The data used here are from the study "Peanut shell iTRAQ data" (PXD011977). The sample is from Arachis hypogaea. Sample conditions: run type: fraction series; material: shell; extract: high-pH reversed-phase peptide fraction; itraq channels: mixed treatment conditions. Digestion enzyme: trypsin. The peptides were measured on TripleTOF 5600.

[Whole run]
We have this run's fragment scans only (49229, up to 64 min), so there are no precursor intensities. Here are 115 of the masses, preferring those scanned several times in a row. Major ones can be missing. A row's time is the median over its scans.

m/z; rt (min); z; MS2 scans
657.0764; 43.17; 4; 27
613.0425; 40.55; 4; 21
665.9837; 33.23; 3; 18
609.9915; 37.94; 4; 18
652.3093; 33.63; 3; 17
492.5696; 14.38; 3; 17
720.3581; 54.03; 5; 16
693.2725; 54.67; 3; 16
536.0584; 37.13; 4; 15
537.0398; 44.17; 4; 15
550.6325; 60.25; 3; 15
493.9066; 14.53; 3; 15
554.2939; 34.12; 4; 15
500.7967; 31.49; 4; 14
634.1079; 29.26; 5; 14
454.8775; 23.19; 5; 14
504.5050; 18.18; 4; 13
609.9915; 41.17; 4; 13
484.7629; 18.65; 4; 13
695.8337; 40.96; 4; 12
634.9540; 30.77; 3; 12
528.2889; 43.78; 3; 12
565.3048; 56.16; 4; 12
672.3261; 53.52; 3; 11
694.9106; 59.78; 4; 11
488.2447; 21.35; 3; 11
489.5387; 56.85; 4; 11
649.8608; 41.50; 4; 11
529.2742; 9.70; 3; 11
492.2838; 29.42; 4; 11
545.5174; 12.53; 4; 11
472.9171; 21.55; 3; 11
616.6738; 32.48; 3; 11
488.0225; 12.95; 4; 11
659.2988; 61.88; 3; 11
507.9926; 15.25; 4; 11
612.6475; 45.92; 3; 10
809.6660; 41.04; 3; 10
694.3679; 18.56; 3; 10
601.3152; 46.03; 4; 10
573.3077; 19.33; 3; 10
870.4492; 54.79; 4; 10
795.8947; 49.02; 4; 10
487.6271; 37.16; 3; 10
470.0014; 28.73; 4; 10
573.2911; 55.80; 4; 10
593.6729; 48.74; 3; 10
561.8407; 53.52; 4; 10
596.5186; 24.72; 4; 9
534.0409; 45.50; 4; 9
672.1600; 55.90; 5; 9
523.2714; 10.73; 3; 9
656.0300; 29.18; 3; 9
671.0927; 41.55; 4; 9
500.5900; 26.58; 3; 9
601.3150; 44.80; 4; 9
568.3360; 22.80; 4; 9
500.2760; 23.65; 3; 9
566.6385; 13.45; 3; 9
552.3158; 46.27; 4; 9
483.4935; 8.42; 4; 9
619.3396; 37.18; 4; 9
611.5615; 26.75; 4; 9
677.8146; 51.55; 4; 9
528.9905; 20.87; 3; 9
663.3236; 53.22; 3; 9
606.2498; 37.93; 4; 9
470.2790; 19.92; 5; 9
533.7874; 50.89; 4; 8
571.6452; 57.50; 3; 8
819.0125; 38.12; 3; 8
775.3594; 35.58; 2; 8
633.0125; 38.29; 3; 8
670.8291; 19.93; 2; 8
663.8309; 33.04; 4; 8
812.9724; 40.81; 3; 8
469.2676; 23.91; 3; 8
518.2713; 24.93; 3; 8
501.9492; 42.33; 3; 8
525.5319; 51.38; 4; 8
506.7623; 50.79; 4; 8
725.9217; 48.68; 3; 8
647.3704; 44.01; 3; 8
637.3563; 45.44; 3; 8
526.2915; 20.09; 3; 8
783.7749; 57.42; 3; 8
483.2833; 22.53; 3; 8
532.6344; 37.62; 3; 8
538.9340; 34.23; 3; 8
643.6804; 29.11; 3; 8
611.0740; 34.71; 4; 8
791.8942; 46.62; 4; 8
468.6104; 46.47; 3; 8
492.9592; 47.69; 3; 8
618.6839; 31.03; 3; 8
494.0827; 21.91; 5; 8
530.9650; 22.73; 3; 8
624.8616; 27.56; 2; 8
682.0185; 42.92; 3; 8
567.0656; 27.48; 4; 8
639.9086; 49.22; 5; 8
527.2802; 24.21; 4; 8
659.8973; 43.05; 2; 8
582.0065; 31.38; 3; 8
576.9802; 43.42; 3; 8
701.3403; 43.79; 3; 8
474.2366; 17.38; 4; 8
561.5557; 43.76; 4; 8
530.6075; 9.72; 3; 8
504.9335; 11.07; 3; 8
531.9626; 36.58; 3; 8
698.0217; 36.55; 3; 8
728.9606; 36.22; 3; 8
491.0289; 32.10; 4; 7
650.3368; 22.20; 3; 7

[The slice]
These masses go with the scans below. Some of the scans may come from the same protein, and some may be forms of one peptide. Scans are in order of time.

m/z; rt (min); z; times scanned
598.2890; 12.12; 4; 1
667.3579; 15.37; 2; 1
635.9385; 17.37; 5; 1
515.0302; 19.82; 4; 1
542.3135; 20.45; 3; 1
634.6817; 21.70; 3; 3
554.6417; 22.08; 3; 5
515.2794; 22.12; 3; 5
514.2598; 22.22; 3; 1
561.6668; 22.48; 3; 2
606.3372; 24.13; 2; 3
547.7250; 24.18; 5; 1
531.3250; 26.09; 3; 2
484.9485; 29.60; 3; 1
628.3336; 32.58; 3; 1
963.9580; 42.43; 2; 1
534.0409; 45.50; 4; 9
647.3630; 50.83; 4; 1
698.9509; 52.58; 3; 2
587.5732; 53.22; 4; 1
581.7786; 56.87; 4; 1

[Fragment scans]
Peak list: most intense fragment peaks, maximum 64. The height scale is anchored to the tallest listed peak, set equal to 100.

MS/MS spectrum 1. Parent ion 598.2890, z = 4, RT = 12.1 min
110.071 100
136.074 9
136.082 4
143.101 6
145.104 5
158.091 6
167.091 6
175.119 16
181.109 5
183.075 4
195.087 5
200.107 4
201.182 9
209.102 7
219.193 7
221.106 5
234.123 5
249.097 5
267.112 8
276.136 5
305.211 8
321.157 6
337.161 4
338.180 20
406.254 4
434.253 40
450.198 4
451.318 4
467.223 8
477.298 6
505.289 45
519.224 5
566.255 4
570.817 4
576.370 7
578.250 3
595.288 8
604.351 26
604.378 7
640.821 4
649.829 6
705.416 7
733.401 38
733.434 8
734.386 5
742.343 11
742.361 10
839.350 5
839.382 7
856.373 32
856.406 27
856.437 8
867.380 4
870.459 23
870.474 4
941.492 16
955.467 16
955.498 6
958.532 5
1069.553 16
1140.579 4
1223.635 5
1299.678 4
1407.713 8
Labelled peaks:
175.119 y1
338.180 y2
467.223 y3
595.288 y4
742.343 y5
856.406 y6
955.467 y7
434.253 b1
505.289 b2
604.351 b3
733.401 b4
870.459 b5
941.492 b6
1069.553 b7
1140.579 b8
649.829 b10²⁺
158.091 y1-NH3
321.157 y2-NH3
450.198 y3-NH3
578.250 y4-NH3
839.382 y6-NH3
566.255 y9-H2O²⁺
1223.635 b9-H2O
640.821 b10-H2O²⁺
406.254 a1
477.298 a2
576.370 a3
167.091 int GH-CO
181.109 int HA-CO
195.087 int GH
209.102 int HA
249.097 int EH-H2O
267.112 int EH
276.136 int FQ
337.161 int HAQ
519.224 int NFQE
110.071 immonium H
136.074 immonium Y
305.211 cleaved tag
Top candidate: [+304.2054]-EAVEHAQATGHVNFQEYR
Est. probability: 0.99
Other candidates: none close
Protein: Ubiquitin thioesterase OTU (Ahy_A07g031298, A0A445C3I8)

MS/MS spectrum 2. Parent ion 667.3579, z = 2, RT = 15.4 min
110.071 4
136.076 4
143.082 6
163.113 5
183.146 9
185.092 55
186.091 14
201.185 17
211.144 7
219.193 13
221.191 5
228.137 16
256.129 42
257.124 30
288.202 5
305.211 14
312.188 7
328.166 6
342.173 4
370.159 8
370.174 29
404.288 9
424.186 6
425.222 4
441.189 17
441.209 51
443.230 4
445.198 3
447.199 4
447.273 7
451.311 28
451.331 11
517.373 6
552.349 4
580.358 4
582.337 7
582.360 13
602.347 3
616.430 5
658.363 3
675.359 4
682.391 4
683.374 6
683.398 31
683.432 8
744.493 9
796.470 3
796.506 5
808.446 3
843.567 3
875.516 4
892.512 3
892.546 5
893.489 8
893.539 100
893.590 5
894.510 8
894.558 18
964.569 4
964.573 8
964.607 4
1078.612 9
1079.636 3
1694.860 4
Labelled peaks:
451.311 y1
582.360 y2
683.398 y3
796.506 y4
893.539 y5
447.273 y5²⁺
964.573 y6
1078.612 y7
185.092 b2
256.129 b3
370.174 b4
441.209 b5
875.516 y5-H2O
602.347 y9-NH3²⁺
424.186 b5-NH3
228.137 a3
342.173 a4
658.363 p-H2O²⁺
143.082 int AA
183.146 int PI-CO
186.091 int AN
211.144 int PI
257.124 int AAN
312.188 int PIT
328.166 int AANA
443.230 int PITM
305.211 cleaved tag
894.558 y5+i
Top candidate: [+42.0106]-AAANAPITMK[+304.2054]
Est. probability: 0.99
Other candidates: none close
Protein: Clathrin heavy chain (Ahy_A07g031850, A0A445C5B9)

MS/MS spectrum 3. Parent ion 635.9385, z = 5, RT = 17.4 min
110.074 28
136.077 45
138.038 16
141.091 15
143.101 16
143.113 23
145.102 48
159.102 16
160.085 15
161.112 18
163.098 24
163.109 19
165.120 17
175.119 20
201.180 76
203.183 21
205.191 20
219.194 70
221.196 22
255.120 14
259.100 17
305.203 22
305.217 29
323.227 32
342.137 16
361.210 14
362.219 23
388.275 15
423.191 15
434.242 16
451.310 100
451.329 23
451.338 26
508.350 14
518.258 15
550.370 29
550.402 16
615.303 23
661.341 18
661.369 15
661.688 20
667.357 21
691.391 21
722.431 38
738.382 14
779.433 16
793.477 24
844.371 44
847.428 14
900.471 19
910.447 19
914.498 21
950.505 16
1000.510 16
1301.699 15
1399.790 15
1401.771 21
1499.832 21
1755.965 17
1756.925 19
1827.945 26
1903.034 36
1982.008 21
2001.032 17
Labelled peaks:
451.310 y1
550.402 y2
722.431 y4
793.477 y5
362.219 b1
1756.925 b11
1827.945 b12
914.498 b12²⁺
1000.510 b14²⁺
667.357 b14³⁺
1401.771 y12-H2O
1982.008 b14-H2O
136.077 immonium Y
Top candidate: [+304.2054]-GK[+304.2054]YDIDRN[+0.9840]GGAAATVAVNAGDVK[+304.2054]
Est. probability: 0.60
Other candidates: none close
Protein: Uncharacterized protein (Ahy_B06g086102, A0A444YWP8), if the peptide is right

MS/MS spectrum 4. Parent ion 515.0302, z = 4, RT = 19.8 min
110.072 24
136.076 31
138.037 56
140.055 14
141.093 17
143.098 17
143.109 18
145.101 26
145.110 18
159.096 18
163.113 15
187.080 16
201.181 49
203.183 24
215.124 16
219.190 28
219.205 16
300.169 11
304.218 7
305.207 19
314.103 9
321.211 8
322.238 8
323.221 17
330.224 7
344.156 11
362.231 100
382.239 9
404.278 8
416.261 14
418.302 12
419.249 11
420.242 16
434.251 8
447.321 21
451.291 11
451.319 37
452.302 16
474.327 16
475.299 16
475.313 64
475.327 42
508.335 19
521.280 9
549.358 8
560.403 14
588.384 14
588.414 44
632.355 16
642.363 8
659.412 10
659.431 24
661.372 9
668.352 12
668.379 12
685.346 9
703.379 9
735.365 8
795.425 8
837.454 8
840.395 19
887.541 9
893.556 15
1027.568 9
Labelled peaks:
451.319 y1
508.335 y2
668.379 y3
521.280 y7²⁺
735.365 y11²⁺
362.231 b1
475.313 b2
588.414 b3
659.431 b4
887.541 b6
447.321 a2
560.403 a3
305.207 cleaved tag
Top candidate: [+304.2054]-GILAIDESNATC[+57.0215]GK[+304.2054]
Est. probability: 0.99
Other candidates: none close
Protein: Fructose-bisphosphate aldolase (Ahy_B09g099913, A0A444XV97)

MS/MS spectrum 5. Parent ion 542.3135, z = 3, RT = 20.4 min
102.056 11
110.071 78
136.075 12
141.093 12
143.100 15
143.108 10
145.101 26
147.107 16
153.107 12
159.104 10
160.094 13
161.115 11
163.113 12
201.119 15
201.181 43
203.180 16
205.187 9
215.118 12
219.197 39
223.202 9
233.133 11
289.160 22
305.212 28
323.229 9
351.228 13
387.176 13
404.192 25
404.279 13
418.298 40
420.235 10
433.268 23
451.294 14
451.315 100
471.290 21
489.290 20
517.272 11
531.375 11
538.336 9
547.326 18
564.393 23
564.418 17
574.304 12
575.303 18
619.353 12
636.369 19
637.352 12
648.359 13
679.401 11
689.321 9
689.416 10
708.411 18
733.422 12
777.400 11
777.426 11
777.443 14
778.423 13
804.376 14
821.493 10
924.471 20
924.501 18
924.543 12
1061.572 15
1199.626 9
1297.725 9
Labelled peaks:
451.315 y1
564.393 y2
351.228 y3²⁺
489.290 y5²⁺
418.298 b1
547.326 b2
777.426 b4
924.501 b5
1061.572 b6
102.056 immonium E
110.071 immonium H
305.212 cleaved tag
Top candidate: [+304.2054]-IETEFHIK[+304.2054]
Est. probability: 0.99
Other candidates: none close
Protein: MLP-like protein (Ahy_B09g095629, A0A444XGA6)

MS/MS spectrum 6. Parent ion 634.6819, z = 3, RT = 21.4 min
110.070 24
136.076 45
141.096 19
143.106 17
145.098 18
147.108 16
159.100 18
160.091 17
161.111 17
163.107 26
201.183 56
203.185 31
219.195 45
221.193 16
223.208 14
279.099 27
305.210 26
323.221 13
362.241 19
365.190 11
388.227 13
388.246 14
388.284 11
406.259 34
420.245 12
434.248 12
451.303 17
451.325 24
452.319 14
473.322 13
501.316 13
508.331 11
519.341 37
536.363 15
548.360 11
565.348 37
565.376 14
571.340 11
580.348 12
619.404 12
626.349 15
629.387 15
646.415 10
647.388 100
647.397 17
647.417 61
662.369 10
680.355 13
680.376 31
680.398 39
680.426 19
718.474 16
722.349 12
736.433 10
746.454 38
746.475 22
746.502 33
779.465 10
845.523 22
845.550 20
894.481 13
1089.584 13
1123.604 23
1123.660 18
Labelled peaks:
451.325 y1
508.331 y2
565.348 y3
680.398 y4
779.465 y5
894.481 y6
406.259 b1
519.341 b2
647.397 b3
746.475 b4
845.550 b5
1123.604 b7
662.369 y4-H2O
501.316 b2-H2O
629.387 b3-H2O
619.404 a3
718.474 a4
136.076 immonium Y
305.210 cleaved tag
Top candidate: [+304.2054]-TLQVVYDVN[+0.9840]GGK[+304.2054]
Est. probability: 0.99
Other candidates: none close
Protein: Peptidase A1 domain-containing protein (Ahy_A01g004687, A0A445EWU3)

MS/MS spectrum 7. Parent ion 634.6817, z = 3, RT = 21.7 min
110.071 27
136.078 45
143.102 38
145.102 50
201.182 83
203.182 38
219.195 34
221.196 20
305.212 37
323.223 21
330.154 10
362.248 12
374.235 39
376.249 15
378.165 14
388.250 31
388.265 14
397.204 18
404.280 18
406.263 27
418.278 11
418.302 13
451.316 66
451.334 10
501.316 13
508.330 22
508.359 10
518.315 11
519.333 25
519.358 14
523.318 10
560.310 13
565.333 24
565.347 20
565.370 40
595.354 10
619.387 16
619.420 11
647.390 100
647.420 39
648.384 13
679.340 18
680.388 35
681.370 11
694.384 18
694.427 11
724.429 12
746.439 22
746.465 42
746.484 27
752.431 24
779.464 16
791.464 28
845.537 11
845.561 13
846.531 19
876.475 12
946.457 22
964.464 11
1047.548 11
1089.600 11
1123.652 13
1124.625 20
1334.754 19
Same precursor as scan 6 and at about the same time. Shared peaks include that scan's b2, b3, b4, b5, y1, y2, y4 and y5.
Labelled peaks:
451.316 y1
508.330 y2
565.370 y3
680.388 y4
779.464 y5
406.263 b1
519.333 b2
647.390 b3
746.465 b4
845.537 b5
1123.652 b7
876.475 y6-H2O
501.316 b2-H2O
619.420 a3
378.165 int VYD
136.078 immonium Y
305.212 cleaved tag
648.384 b3+i
Top candidate: [+304.2054]-TLQVVYDVN[+0.9840]GGK[+304.2054]
Est. probability: 0.99
Other candidates: none close
Protein: Peptidase A1 domain-containing protein (Ahy_A01g004687, A0A445EWU3)

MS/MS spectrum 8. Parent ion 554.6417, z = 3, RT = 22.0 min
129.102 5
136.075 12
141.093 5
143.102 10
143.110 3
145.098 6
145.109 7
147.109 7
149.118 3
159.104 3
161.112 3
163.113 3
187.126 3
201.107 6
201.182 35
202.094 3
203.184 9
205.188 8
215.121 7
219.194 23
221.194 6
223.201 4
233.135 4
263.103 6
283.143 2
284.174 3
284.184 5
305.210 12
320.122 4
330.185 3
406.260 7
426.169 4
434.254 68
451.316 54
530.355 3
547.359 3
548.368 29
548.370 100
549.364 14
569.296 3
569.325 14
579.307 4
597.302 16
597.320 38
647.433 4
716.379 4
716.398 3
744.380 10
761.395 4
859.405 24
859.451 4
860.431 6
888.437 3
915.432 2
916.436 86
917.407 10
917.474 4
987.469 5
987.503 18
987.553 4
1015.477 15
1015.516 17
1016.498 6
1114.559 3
Labelled peaks:
451.316 y1
548.370 y2
647.433 y3
434.254 b1
597.320 b2
744.380 b3
859.405 b4
916.436 b5
1015.516 b6
1114.559 b7
530.355 y2-H2O
579.307 b2-H2O
406.260 a1
569.325 a2
716.398 a3
888.437 a5
987.503 a6
263.103 int FD
320.122 int FDG
426.169 int YFD
136.075 immonium Y
305.210 cleaved tag
Top candidate: [+304.2054]-EYFDGVVPK[+304.2054]
Est. probability: 0.99
Other candidates: none close
Protein: Uncharacterized protein (Ahy_A01g004463, A0A445EW65)

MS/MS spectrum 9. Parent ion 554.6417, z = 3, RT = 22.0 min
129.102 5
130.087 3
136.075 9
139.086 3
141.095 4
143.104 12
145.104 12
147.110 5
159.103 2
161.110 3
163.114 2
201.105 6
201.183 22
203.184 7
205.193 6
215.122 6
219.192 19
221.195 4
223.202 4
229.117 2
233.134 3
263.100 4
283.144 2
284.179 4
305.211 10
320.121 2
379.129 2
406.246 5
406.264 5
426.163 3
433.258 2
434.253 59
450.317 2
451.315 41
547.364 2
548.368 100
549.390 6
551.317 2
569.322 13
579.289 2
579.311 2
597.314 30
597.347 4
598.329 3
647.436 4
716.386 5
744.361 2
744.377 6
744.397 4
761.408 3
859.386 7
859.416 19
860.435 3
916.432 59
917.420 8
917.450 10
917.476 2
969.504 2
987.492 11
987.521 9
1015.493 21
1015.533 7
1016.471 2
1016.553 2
Same precursor as scan 8 and at about the same time. Recurring here: that scan's b2, b3, b4, b5, b6, y1, y2 and y3.
Labelled peaks:
451.315 y1
548.368 y2
647.436 y3
434.253 b1
597.314 b2
744.377 b3
859.416 b4
916.432 b5
1015.493 b6
579.311 b2-H2O
569.322 a2
716.386 a3
987.492 a6
263.100 int FD
320.121 int FDG
426.163 int YFD
136.075 immonium Y
305.211 cleaved tag
917.420 b5+i
917.450 b5+i
Top candidate: [+304.2054]-EYFDGVVPK[+304.2054]
Est. probability: 0.99
Other candidates: none close
Protein: Uncharacterized protein (Ahy_A01g004463, A0A445EW65)

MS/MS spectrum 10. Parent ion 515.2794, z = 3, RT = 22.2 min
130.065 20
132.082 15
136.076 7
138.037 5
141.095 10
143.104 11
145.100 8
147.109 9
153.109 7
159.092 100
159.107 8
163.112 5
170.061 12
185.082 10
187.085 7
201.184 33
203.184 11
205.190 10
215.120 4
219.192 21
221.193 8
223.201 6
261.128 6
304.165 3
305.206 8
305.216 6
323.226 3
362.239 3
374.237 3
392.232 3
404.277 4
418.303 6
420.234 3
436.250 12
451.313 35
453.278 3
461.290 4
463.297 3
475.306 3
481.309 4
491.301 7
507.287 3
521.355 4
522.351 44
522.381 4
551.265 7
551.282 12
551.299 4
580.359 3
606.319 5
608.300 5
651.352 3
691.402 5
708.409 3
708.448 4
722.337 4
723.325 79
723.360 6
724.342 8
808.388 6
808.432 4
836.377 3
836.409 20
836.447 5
Labelled peaks:
451.313 y1
522.351 y2
436.250 b1
551.282 b2
608.300 b3
723.325 b4
836.409 b5
691.402 y3-NH3
159.092 immonium W
305.216 cleaved tag
Top candidate: [+304.2054]-MDGDLWAK[+304.2054]
Est. probability: 0.99
Other candidates: none close
Protein: Clathrin heavy chain (Ahy_A07g031850, A0A445C5B9)

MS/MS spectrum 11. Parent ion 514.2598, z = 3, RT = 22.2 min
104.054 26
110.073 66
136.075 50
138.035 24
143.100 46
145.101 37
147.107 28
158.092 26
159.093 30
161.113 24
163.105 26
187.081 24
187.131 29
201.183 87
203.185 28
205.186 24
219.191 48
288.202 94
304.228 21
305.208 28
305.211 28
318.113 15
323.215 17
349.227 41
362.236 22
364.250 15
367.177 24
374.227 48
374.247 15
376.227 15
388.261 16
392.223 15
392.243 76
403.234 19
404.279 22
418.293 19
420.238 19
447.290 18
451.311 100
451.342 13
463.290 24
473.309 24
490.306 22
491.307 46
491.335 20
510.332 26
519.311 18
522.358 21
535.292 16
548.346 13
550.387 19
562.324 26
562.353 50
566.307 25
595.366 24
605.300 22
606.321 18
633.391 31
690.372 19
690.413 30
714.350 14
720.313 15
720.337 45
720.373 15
Labelled peaks:
288.202 y2
403.234 y3
605.300 y5
720.337 y6
392.243 b1
491.307 b2
562.353 b3
633.391 b4
690.413 b5
158.092 y1-NH3
473.309 b2-H2O
364.250 a1
318.113 int MN[+0.9840]A
104.054 immonium M
305.211 cleaved tag
Top candidate: [+304.2054]-SVAAGMN[+0.9840]AMDLR
Est. probability: 0.80
Other candidates: [+304.2054]-SVAAGMNAMDLR as its M+1 isotope (0.20)
Deamidation and a 13C precursor both add about 1 Da.
Protein: Chaperonin CPN60-2 (Ahy_B09g098392, A0A444XRR7)

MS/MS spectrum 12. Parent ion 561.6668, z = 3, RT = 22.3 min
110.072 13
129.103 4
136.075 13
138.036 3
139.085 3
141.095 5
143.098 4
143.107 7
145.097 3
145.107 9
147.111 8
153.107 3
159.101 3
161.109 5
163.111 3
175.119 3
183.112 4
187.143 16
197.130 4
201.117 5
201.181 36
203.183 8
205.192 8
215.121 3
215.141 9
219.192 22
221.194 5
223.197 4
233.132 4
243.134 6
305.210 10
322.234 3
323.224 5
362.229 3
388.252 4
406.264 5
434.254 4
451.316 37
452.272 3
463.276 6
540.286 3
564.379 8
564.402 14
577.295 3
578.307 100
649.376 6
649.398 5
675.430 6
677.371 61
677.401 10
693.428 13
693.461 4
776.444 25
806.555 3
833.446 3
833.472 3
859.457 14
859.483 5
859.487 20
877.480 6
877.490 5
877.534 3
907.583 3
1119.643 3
Labelled peaks:
451.316 y1
564.402 y2
693.461 y3
806.555 y4
907.583 y5
406.264 b1
463.276 b2
578.307 b3
677.371 b4
776.444 b5
877.490 b6
1119.643 b8
675.430 y3-H2O
859.483 b6-H2O
649.376 a4
187.143 int TI-CO
197.130 int TI-H2O
215.141 int TI
243.134 int IE
305.210 cleaved tag
Top candidate: [+304.2054]-TGDVVTIELK[+304.2054]
Est. probability: 0.99
Other candidates: none close
Protein: 3-isopropylmalate dehydratase (DS421_19g637470, A0A6B9V4X4)

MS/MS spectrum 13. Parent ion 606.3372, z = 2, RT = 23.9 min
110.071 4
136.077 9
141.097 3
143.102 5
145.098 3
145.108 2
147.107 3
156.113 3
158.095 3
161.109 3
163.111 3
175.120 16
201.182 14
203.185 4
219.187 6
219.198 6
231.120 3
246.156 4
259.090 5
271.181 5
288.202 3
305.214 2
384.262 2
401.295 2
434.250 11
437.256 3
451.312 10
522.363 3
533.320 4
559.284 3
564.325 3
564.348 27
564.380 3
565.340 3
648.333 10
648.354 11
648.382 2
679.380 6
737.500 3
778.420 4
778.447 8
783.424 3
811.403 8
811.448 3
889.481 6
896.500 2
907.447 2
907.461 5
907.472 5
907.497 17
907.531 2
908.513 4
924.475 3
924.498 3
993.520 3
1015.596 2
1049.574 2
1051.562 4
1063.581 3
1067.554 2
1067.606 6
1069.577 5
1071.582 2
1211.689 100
Labelled peaks:
175.120 y1
288.202 y2
401.295 y3
564.348 y4
679.380 y5
778.447 y6
434.250 b1
533.320 b2
648.354 b3
811.403 b4
924.498 b5
158.095 y1-NH3
271.181 y2-NH3
384.262 y3-NH3
783.424 a4
896.500 a5
1211.689 p
136.077 immonium Y
305.214 cleaved tag
Top candidate: [+304.2054]-EVDYLLR
Est. probability: 0.99
Other candidates: none close
Protein: Ribulose bisphosphate carboxylase small subunit (rbcS, A0A075M506)

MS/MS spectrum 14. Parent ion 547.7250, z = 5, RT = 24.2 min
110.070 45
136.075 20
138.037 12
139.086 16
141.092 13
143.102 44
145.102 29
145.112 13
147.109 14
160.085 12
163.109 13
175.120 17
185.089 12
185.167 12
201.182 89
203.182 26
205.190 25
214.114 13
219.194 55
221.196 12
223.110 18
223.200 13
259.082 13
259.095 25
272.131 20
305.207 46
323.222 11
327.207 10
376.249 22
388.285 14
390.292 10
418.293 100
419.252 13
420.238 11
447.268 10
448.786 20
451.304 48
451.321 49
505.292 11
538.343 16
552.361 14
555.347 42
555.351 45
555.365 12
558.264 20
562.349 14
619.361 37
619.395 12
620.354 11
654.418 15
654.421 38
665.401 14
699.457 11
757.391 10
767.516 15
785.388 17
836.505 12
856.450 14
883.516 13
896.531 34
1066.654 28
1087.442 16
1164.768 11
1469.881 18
Labelled peaks:
451.321 y1
552.361 y2
883.516 y5
1469.881 y8
418.293 b1
555.351 b2
654.421 b3
767.516 b4
896.531 b5
448.786 b5²⁺
1066.654 b7
390.292 a1
110.070 immonium H
305.207 cleaved tag
Top candidate: [+304.2054]-LHVIELGAQPGK[+304.2054]PSFTK[+304.2054]
Est. probability: 0.99
Other candidates: none close
Protein: Clathrin heavy chain (Ahy_A07g031850, A0A445C5B9)

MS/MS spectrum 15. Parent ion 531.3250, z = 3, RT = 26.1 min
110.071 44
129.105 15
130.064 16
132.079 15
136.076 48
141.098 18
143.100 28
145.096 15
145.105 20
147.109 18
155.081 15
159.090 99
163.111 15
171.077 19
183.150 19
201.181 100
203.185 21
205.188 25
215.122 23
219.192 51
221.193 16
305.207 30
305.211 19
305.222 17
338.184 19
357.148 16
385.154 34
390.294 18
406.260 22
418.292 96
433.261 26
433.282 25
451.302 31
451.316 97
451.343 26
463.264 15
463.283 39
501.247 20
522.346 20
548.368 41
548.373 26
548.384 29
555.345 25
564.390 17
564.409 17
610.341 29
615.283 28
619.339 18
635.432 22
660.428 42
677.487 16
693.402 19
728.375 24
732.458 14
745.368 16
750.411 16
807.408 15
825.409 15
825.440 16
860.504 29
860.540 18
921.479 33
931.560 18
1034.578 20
Labelled peaks:
451.316 y1
548.373 y2
418.292 b1
660.428 b3
860.504 b5
931.560 b6
390.294 a1
305.211 cleaved tag
Top candidate: [+304.2054]-ILEAEALPK[+304.2054]
Est. probability: 0.90
Other candidates: none close
Protein: sulfate adenylyltransferase (Ahy_A04g017428, A0A445DB21)

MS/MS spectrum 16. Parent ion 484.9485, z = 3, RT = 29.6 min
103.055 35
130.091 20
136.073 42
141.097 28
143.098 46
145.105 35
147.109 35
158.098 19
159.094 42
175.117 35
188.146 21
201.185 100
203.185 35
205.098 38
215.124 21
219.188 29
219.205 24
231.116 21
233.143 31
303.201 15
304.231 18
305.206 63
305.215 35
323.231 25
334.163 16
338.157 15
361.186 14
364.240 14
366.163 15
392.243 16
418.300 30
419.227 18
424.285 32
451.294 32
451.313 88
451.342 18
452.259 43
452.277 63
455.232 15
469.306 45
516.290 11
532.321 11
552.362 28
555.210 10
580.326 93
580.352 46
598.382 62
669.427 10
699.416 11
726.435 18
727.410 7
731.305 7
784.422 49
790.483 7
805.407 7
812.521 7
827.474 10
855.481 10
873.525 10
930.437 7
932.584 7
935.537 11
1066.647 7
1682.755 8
Labelled peaks:
451.313 y1
598.382 y2
669.427 y3
726.435 y4
873.525 y5
452.277 b1
580.352 b2
727.410 b3
784.422 b4
855.481 b5
424.285 a1
552.362 a2
699.416 a3
827.474 a5
305.215 cleaved tag
Top candidate: [+304.2054]-FQFGAFK[+304.2054]
Est. probability: 0.99
Other candidates: none close
Protein: 5-oxoprolinase (Ahy_A02g008171, A0A445EEG1)

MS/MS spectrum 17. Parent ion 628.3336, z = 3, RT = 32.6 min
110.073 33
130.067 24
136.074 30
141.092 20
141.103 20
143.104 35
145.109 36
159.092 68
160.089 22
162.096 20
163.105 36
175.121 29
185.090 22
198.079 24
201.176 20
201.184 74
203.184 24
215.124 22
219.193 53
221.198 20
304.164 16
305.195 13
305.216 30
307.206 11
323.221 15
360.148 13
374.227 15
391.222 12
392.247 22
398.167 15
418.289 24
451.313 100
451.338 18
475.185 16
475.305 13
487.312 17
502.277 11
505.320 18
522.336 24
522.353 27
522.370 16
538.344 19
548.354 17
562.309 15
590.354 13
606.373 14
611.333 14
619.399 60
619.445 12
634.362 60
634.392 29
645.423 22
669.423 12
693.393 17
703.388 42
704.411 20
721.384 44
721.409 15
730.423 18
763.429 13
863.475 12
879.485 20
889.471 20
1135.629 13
Labelled peaks:
451.313 y1
522.353 y2
619.399 y3
863.475 y5
392.247 b1
505.320 b2
634.362 b3
721.409 b4
1135.629 b7
730.423 y4-H2O
487.312 b2-H2O
703.388 b4-H2O
889.471 b5-H2O
606.373 a3
159.092 immonium W
305.216 cleaved tag
Top candidate: [+304.2054]-SLESWLDEPAK[+304.2054]
Est. probability: 0.99
Other candidates: none close
Protein: AP-3 complex subunit beta (Ahy_B07g087686, A0A444YCQ0)

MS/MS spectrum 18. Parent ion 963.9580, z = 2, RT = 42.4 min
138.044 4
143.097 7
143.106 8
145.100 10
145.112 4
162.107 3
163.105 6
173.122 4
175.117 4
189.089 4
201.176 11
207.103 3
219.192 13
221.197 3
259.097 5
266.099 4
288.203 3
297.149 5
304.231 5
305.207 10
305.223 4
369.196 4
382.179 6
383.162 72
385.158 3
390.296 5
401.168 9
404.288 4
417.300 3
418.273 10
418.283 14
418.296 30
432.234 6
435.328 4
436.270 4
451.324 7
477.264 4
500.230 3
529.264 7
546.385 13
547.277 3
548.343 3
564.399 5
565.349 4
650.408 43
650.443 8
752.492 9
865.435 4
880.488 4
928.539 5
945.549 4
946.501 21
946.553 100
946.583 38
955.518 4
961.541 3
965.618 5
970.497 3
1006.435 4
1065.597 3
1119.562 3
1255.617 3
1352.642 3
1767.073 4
Labelled peaks: none made
Top candidate: no reliable match

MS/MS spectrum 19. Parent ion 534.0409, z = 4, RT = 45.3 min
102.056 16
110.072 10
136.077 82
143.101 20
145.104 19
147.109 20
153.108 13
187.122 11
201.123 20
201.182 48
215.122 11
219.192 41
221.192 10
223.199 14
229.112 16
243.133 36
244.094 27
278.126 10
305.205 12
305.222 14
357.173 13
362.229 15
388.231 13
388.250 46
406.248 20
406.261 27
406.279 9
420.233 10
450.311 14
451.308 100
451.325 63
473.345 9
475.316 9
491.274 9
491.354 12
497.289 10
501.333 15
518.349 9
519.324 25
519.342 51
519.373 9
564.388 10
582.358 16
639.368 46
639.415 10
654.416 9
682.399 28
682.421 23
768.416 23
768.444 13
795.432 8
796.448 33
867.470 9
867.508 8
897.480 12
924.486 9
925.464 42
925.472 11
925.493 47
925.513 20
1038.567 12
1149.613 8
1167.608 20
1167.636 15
Labelled peaks:
451.325 y1
582.358 y2
639.368 y3
768.416 y4
867.508 y5
406.261 b1
519.342 b2
682.399 b3
796.448 b4
925.493 b5
1038.567 b6
1167.608 b7
501.333 b2-H2O
1149.613 b7-H2O
491.354 a2
654.416 a3
768.444 a4
357.173 int NEL
102.056 immonium E
136.077 immonium Y
Top candidate: [+304.2054]-TLYNELEVVEGMK[+304.2054]
Est. probability: 0.99
Other candidates: none close
Protein: Chaperonin CPN60-2 (Ahy_B09g098392, A0A444XRR7)

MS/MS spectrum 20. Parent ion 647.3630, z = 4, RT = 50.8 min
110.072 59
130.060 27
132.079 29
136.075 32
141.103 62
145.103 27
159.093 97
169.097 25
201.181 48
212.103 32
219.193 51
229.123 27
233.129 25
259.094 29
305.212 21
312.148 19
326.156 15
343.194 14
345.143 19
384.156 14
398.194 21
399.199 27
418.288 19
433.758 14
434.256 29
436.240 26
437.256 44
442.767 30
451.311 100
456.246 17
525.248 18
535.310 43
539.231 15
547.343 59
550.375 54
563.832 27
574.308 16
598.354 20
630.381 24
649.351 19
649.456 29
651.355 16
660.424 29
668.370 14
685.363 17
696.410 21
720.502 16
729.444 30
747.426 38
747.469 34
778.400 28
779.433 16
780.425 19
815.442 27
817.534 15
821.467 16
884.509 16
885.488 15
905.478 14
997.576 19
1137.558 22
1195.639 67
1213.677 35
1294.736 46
Labelled peaks:
451.311 y1
550.375 y2
649.456 y3
720.502 y4
817.534 y5
434.256 b1
547.343 b2
660.424 b3
747.469 b4
884.509 b5
442.767 b5²⁺
997.576 b6
563.832 b7²⁺
1213.677 b8
885.488 b13²⁺
729.444 b4-H2O
433.758 b5-H2O²⁺
1195.639 b8-H2O
598.354 b8-H2O²⁺
1294.736 b9-H2O
345.143 int TNE
110.072 immonium H
305.212 cleaved tag
Top candidate: [+304.2054]-ELLSHLESVLTNEPAVVK[+304.2054]
Est. probability: 0.99
Other candidates: none close
Protein: alpha,alpha-trehalose-phosphate synthase (UDP-forming) (Ahy_A05g025334, A0A445D852)

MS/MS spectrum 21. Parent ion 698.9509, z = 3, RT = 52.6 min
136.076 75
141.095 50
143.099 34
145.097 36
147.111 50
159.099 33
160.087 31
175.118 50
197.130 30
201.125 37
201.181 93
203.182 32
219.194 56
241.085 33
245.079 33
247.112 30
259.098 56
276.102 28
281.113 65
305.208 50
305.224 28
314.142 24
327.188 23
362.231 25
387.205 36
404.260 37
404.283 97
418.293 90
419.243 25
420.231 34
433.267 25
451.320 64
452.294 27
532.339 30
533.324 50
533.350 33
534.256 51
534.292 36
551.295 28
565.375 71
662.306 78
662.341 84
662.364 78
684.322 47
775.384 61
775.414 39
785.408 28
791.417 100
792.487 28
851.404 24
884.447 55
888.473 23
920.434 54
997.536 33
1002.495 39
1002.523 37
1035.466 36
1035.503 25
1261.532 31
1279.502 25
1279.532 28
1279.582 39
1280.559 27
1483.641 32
Labelled peaks:
281.113 y2
404.283 b1
533.324 b2
662.364 b3
791.417 b4
920.434 b5
1035.466 b6
1279.532 b8
1483.641 b10
1261.532 b8-H2O
276.102 int GMS
305.208 cleaved tag
Top candidate: [+304.2054]-VEEEEDEDFGMSLFD
Est. probability: 0.99
Other candidates: none close
Protein: 60S acidic ribosomal protein P3 (Ahy_A03g010636, A0A445DN04)

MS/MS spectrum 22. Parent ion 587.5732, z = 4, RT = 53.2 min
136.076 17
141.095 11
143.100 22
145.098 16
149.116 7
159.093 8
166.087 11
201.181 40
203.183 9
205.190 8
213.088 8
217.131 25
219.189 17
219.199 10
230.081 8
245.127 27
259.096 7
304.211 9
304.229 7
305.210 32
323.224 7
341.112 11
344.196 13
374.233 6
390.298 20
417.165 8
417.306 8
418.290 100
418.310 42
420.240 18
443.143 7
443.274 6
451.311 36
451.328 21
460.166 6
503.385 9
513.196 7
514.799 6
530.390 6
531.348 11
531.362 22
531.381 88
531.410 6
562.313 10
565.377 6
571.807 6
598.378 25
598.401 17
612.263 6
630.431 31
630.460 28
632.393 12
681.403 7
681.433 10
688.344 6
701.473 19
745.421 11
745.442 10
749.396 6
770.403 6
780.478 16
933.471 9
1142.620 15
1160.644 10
Labelled peaks:
451.311 y1
598.378 y2
745.421 y3
418.290 b1
531.381 b2
630.460 b3
701.473 b4
1160.644 b8
780.478 y4-CH4SO
1142.620 b8-H2O
390.298 a1
503.385 a2
344.196 int PFV
417.165 int ATED
460.166 int TEDN
305.210 cleaved tag
Top candidate: [+304.2054]-LLVATEDNPFVVM[+15.9949]FK[+304.2054]
Est. probability: 0.99
Other candidates: none close
Protein: Kunitz-type trypsin inhibitor (Ahy_B09g095435, A0A444XDS8)

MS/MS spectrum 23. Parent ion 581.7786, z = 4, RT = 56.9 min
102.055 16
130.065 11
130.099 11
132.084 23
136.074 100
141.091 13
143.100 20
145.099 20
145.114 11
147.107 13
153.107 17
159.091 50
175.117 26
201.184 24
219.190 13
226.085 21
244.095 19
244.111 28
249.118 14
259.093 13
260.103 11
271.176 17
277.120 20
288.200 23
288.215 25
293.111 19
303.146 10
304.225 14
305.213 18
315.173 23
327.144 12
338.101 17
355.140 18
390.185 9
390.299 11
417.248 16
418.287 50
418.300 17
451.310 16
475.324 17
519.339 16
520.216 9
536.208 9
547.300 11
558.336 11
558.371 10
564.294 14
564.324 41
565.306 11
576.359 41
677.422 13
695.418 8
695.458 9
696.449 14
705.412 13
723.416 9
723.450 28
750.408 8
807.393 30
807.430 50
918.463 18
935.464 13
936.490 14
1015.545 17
Labelled peaks:
175.117 y1
288.200 y2
417.248 y3
564.324 y4
750.408 y5
807.430 y6
935.464 y7
418.300 b1
519.339 b2
576.359 b3
723.450 b4
1015.545 b6
271.176 y2-NH3
547.300 y4-NH3
918.463 y7-NH3
558.371 b3-H2O
705.412 b4-H2O
390.299 a1
226.085 int EN-H2O
244.095 int EN
244.111 int GW
260.103 int MQ
277.120 int FE
293.111 int YE
520.216 int GWFE
536.208 int YENE
102.055 immonium E
136.074 immonium Y
159.091 immonium W
305.213 cleaved tag
Top candidate: [+304.2054]-LTGFYENEMQGWFEIR
Est. probability: 0.99
Other candidates: none close
Protein: a variant or close relative of Kunitz-type trypsin inhibitor (Ahy_B09g095435, A0A444XDS8)

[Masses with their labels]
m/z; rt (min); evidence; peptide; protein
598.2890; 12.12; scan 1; [+304.2054]-EAVEHAQATGHVNFQEYR; Ubiquitin thioesterase OTU (A0A445C3I8)
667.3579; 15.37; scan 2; [+42.0106]-AAANAPITMK[+304.2054]; Clathrin heavy chain (A0A445C5B9)
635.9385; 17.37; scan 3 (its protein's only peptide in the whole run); [+304.2054]-GK[+304.2054]YDIDRN[+0.9840]GGAAATVAVNAGDVK[+304.2054] (uncertain); Uncharacterized protein (A0A444YWP8), if the peptide is right (rests on one peptide)
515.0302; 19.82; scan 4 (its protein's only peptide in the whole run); [+304.2054]-GILAIDESNATC[+57.0215]GK[+304.2054]; Fructose-bisphosphate aldolase (A0A444XV97) (rests on one peptide)
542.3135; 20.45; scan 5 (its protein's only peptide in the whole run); [+304.2054]-IETEFHIK[+304.2054]; MLP-like protein (A0A444XGA6) (rests on one peptide)
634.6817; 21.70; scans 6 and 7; [+304.2054]-TLQVVYDVN[+0.9840]GGK[+304.2054]; Peptidase A1 domain-containing protein (A0A445EWU3)
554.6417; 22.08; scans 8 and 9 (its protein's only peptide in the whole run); [+304.2054]-EYFDGVVPK[+304.2054]; Uncharacterized protein (A0A445EW65) (rests on one peptide)
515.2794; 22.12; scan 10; [+304.2054]-MDGDLWAK[+304.2054]; Clathrin heavy chain (A0A445C5B9)
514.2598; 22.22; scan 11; [+304.2054]-SVAAGMN[+0.9840]AMDLR (uncertain); Chaperonin CPN60-2 (A0A444XRR7)
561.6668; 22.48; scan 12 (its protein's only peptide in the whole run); [+304.2054]-TGDVVTIELK[+304.2054]; 3-isopropylmalate dehydratase (A0A6B9V4X4) (rests on one peptide)
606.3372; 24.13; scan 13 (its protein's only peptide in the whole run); [+304.2054]-EVDYLLR; rbcS (rests on one peptide)
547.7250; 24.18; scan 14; [+304.2054]-LHVIELGAQPGK[+304.2054]PSFTK[+304.2054]; Clathrin heavy chain (A0A445C5B9)
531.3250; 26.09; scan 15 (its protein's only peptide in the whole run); [+304.2054]-ILEAEALPK[+304.2054]; sulfate adenylyltransferase (A0A445DB21) (rests on one peptide)
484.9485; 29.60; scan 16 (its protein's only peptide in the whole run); [+304.2054]-FQFGAFK[+304.2054]; 5-oxoprolinase (A0A445EEG1) (rests on one peptide)
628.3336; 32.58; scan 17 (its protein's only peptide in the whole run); [+304.2054]-SLESWLDEPAK[+304.2054]; AP-3 complex subunit beta (A0A444YCQ0) (rests on one peptide)
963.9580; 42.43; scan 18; no label; -
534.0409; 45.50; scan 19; [+304.2054]-TLYNELEVVEGMK[+304.2054]; Chaperonin CPN60-2 (A0A444XRR7)
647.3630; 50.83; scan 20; [+304.2054]-ELLSHLESVLTNEPAVVK[+304.2054]; alpha,alpha-trehalose-phosphate synthase (UDP-forming) (A0A445D852)
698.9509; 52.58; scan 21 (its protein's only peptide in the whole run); [+304.2054]-VEEEEDEDFGMSLFD; 60S acidic ribosomal protein P3 (A0A445DN04) (rests on one peptide)
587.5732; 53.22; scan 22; [+304.2054]-LLVATEDNPFVVM[+15.9949]FK[+304.2054]; Kunitz-type trypsin inhibitor (A0A444XDS8)
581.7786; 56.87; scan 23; [+304.2054]-LTGFYENEMQGWFEIR; a variant or close relative of Kunitz-type trypsin inhibitor (A0A444XDS8)

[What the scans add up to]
- Scans 2, 10 and 14: 3 peptides of Clathrin heavy chain (Ahy_A07g031850, A0A445C5B9). These scans cover residues 2-11, 242-258 and 965-972 of its 1708 residues.
- Scans 11 and 19: 2 peptides of Chaperonin CPN60-2 (Ahy_B09g098392, A0A444XRR7). These scans cover residues 137-148 and 213-225 of its 580 residues.
- Scans 22 and 23: 2 peptides of Kunitz-type trypsin inhibitor (Ahy_B09g095435, A0A444XDS8) or of its close relatives.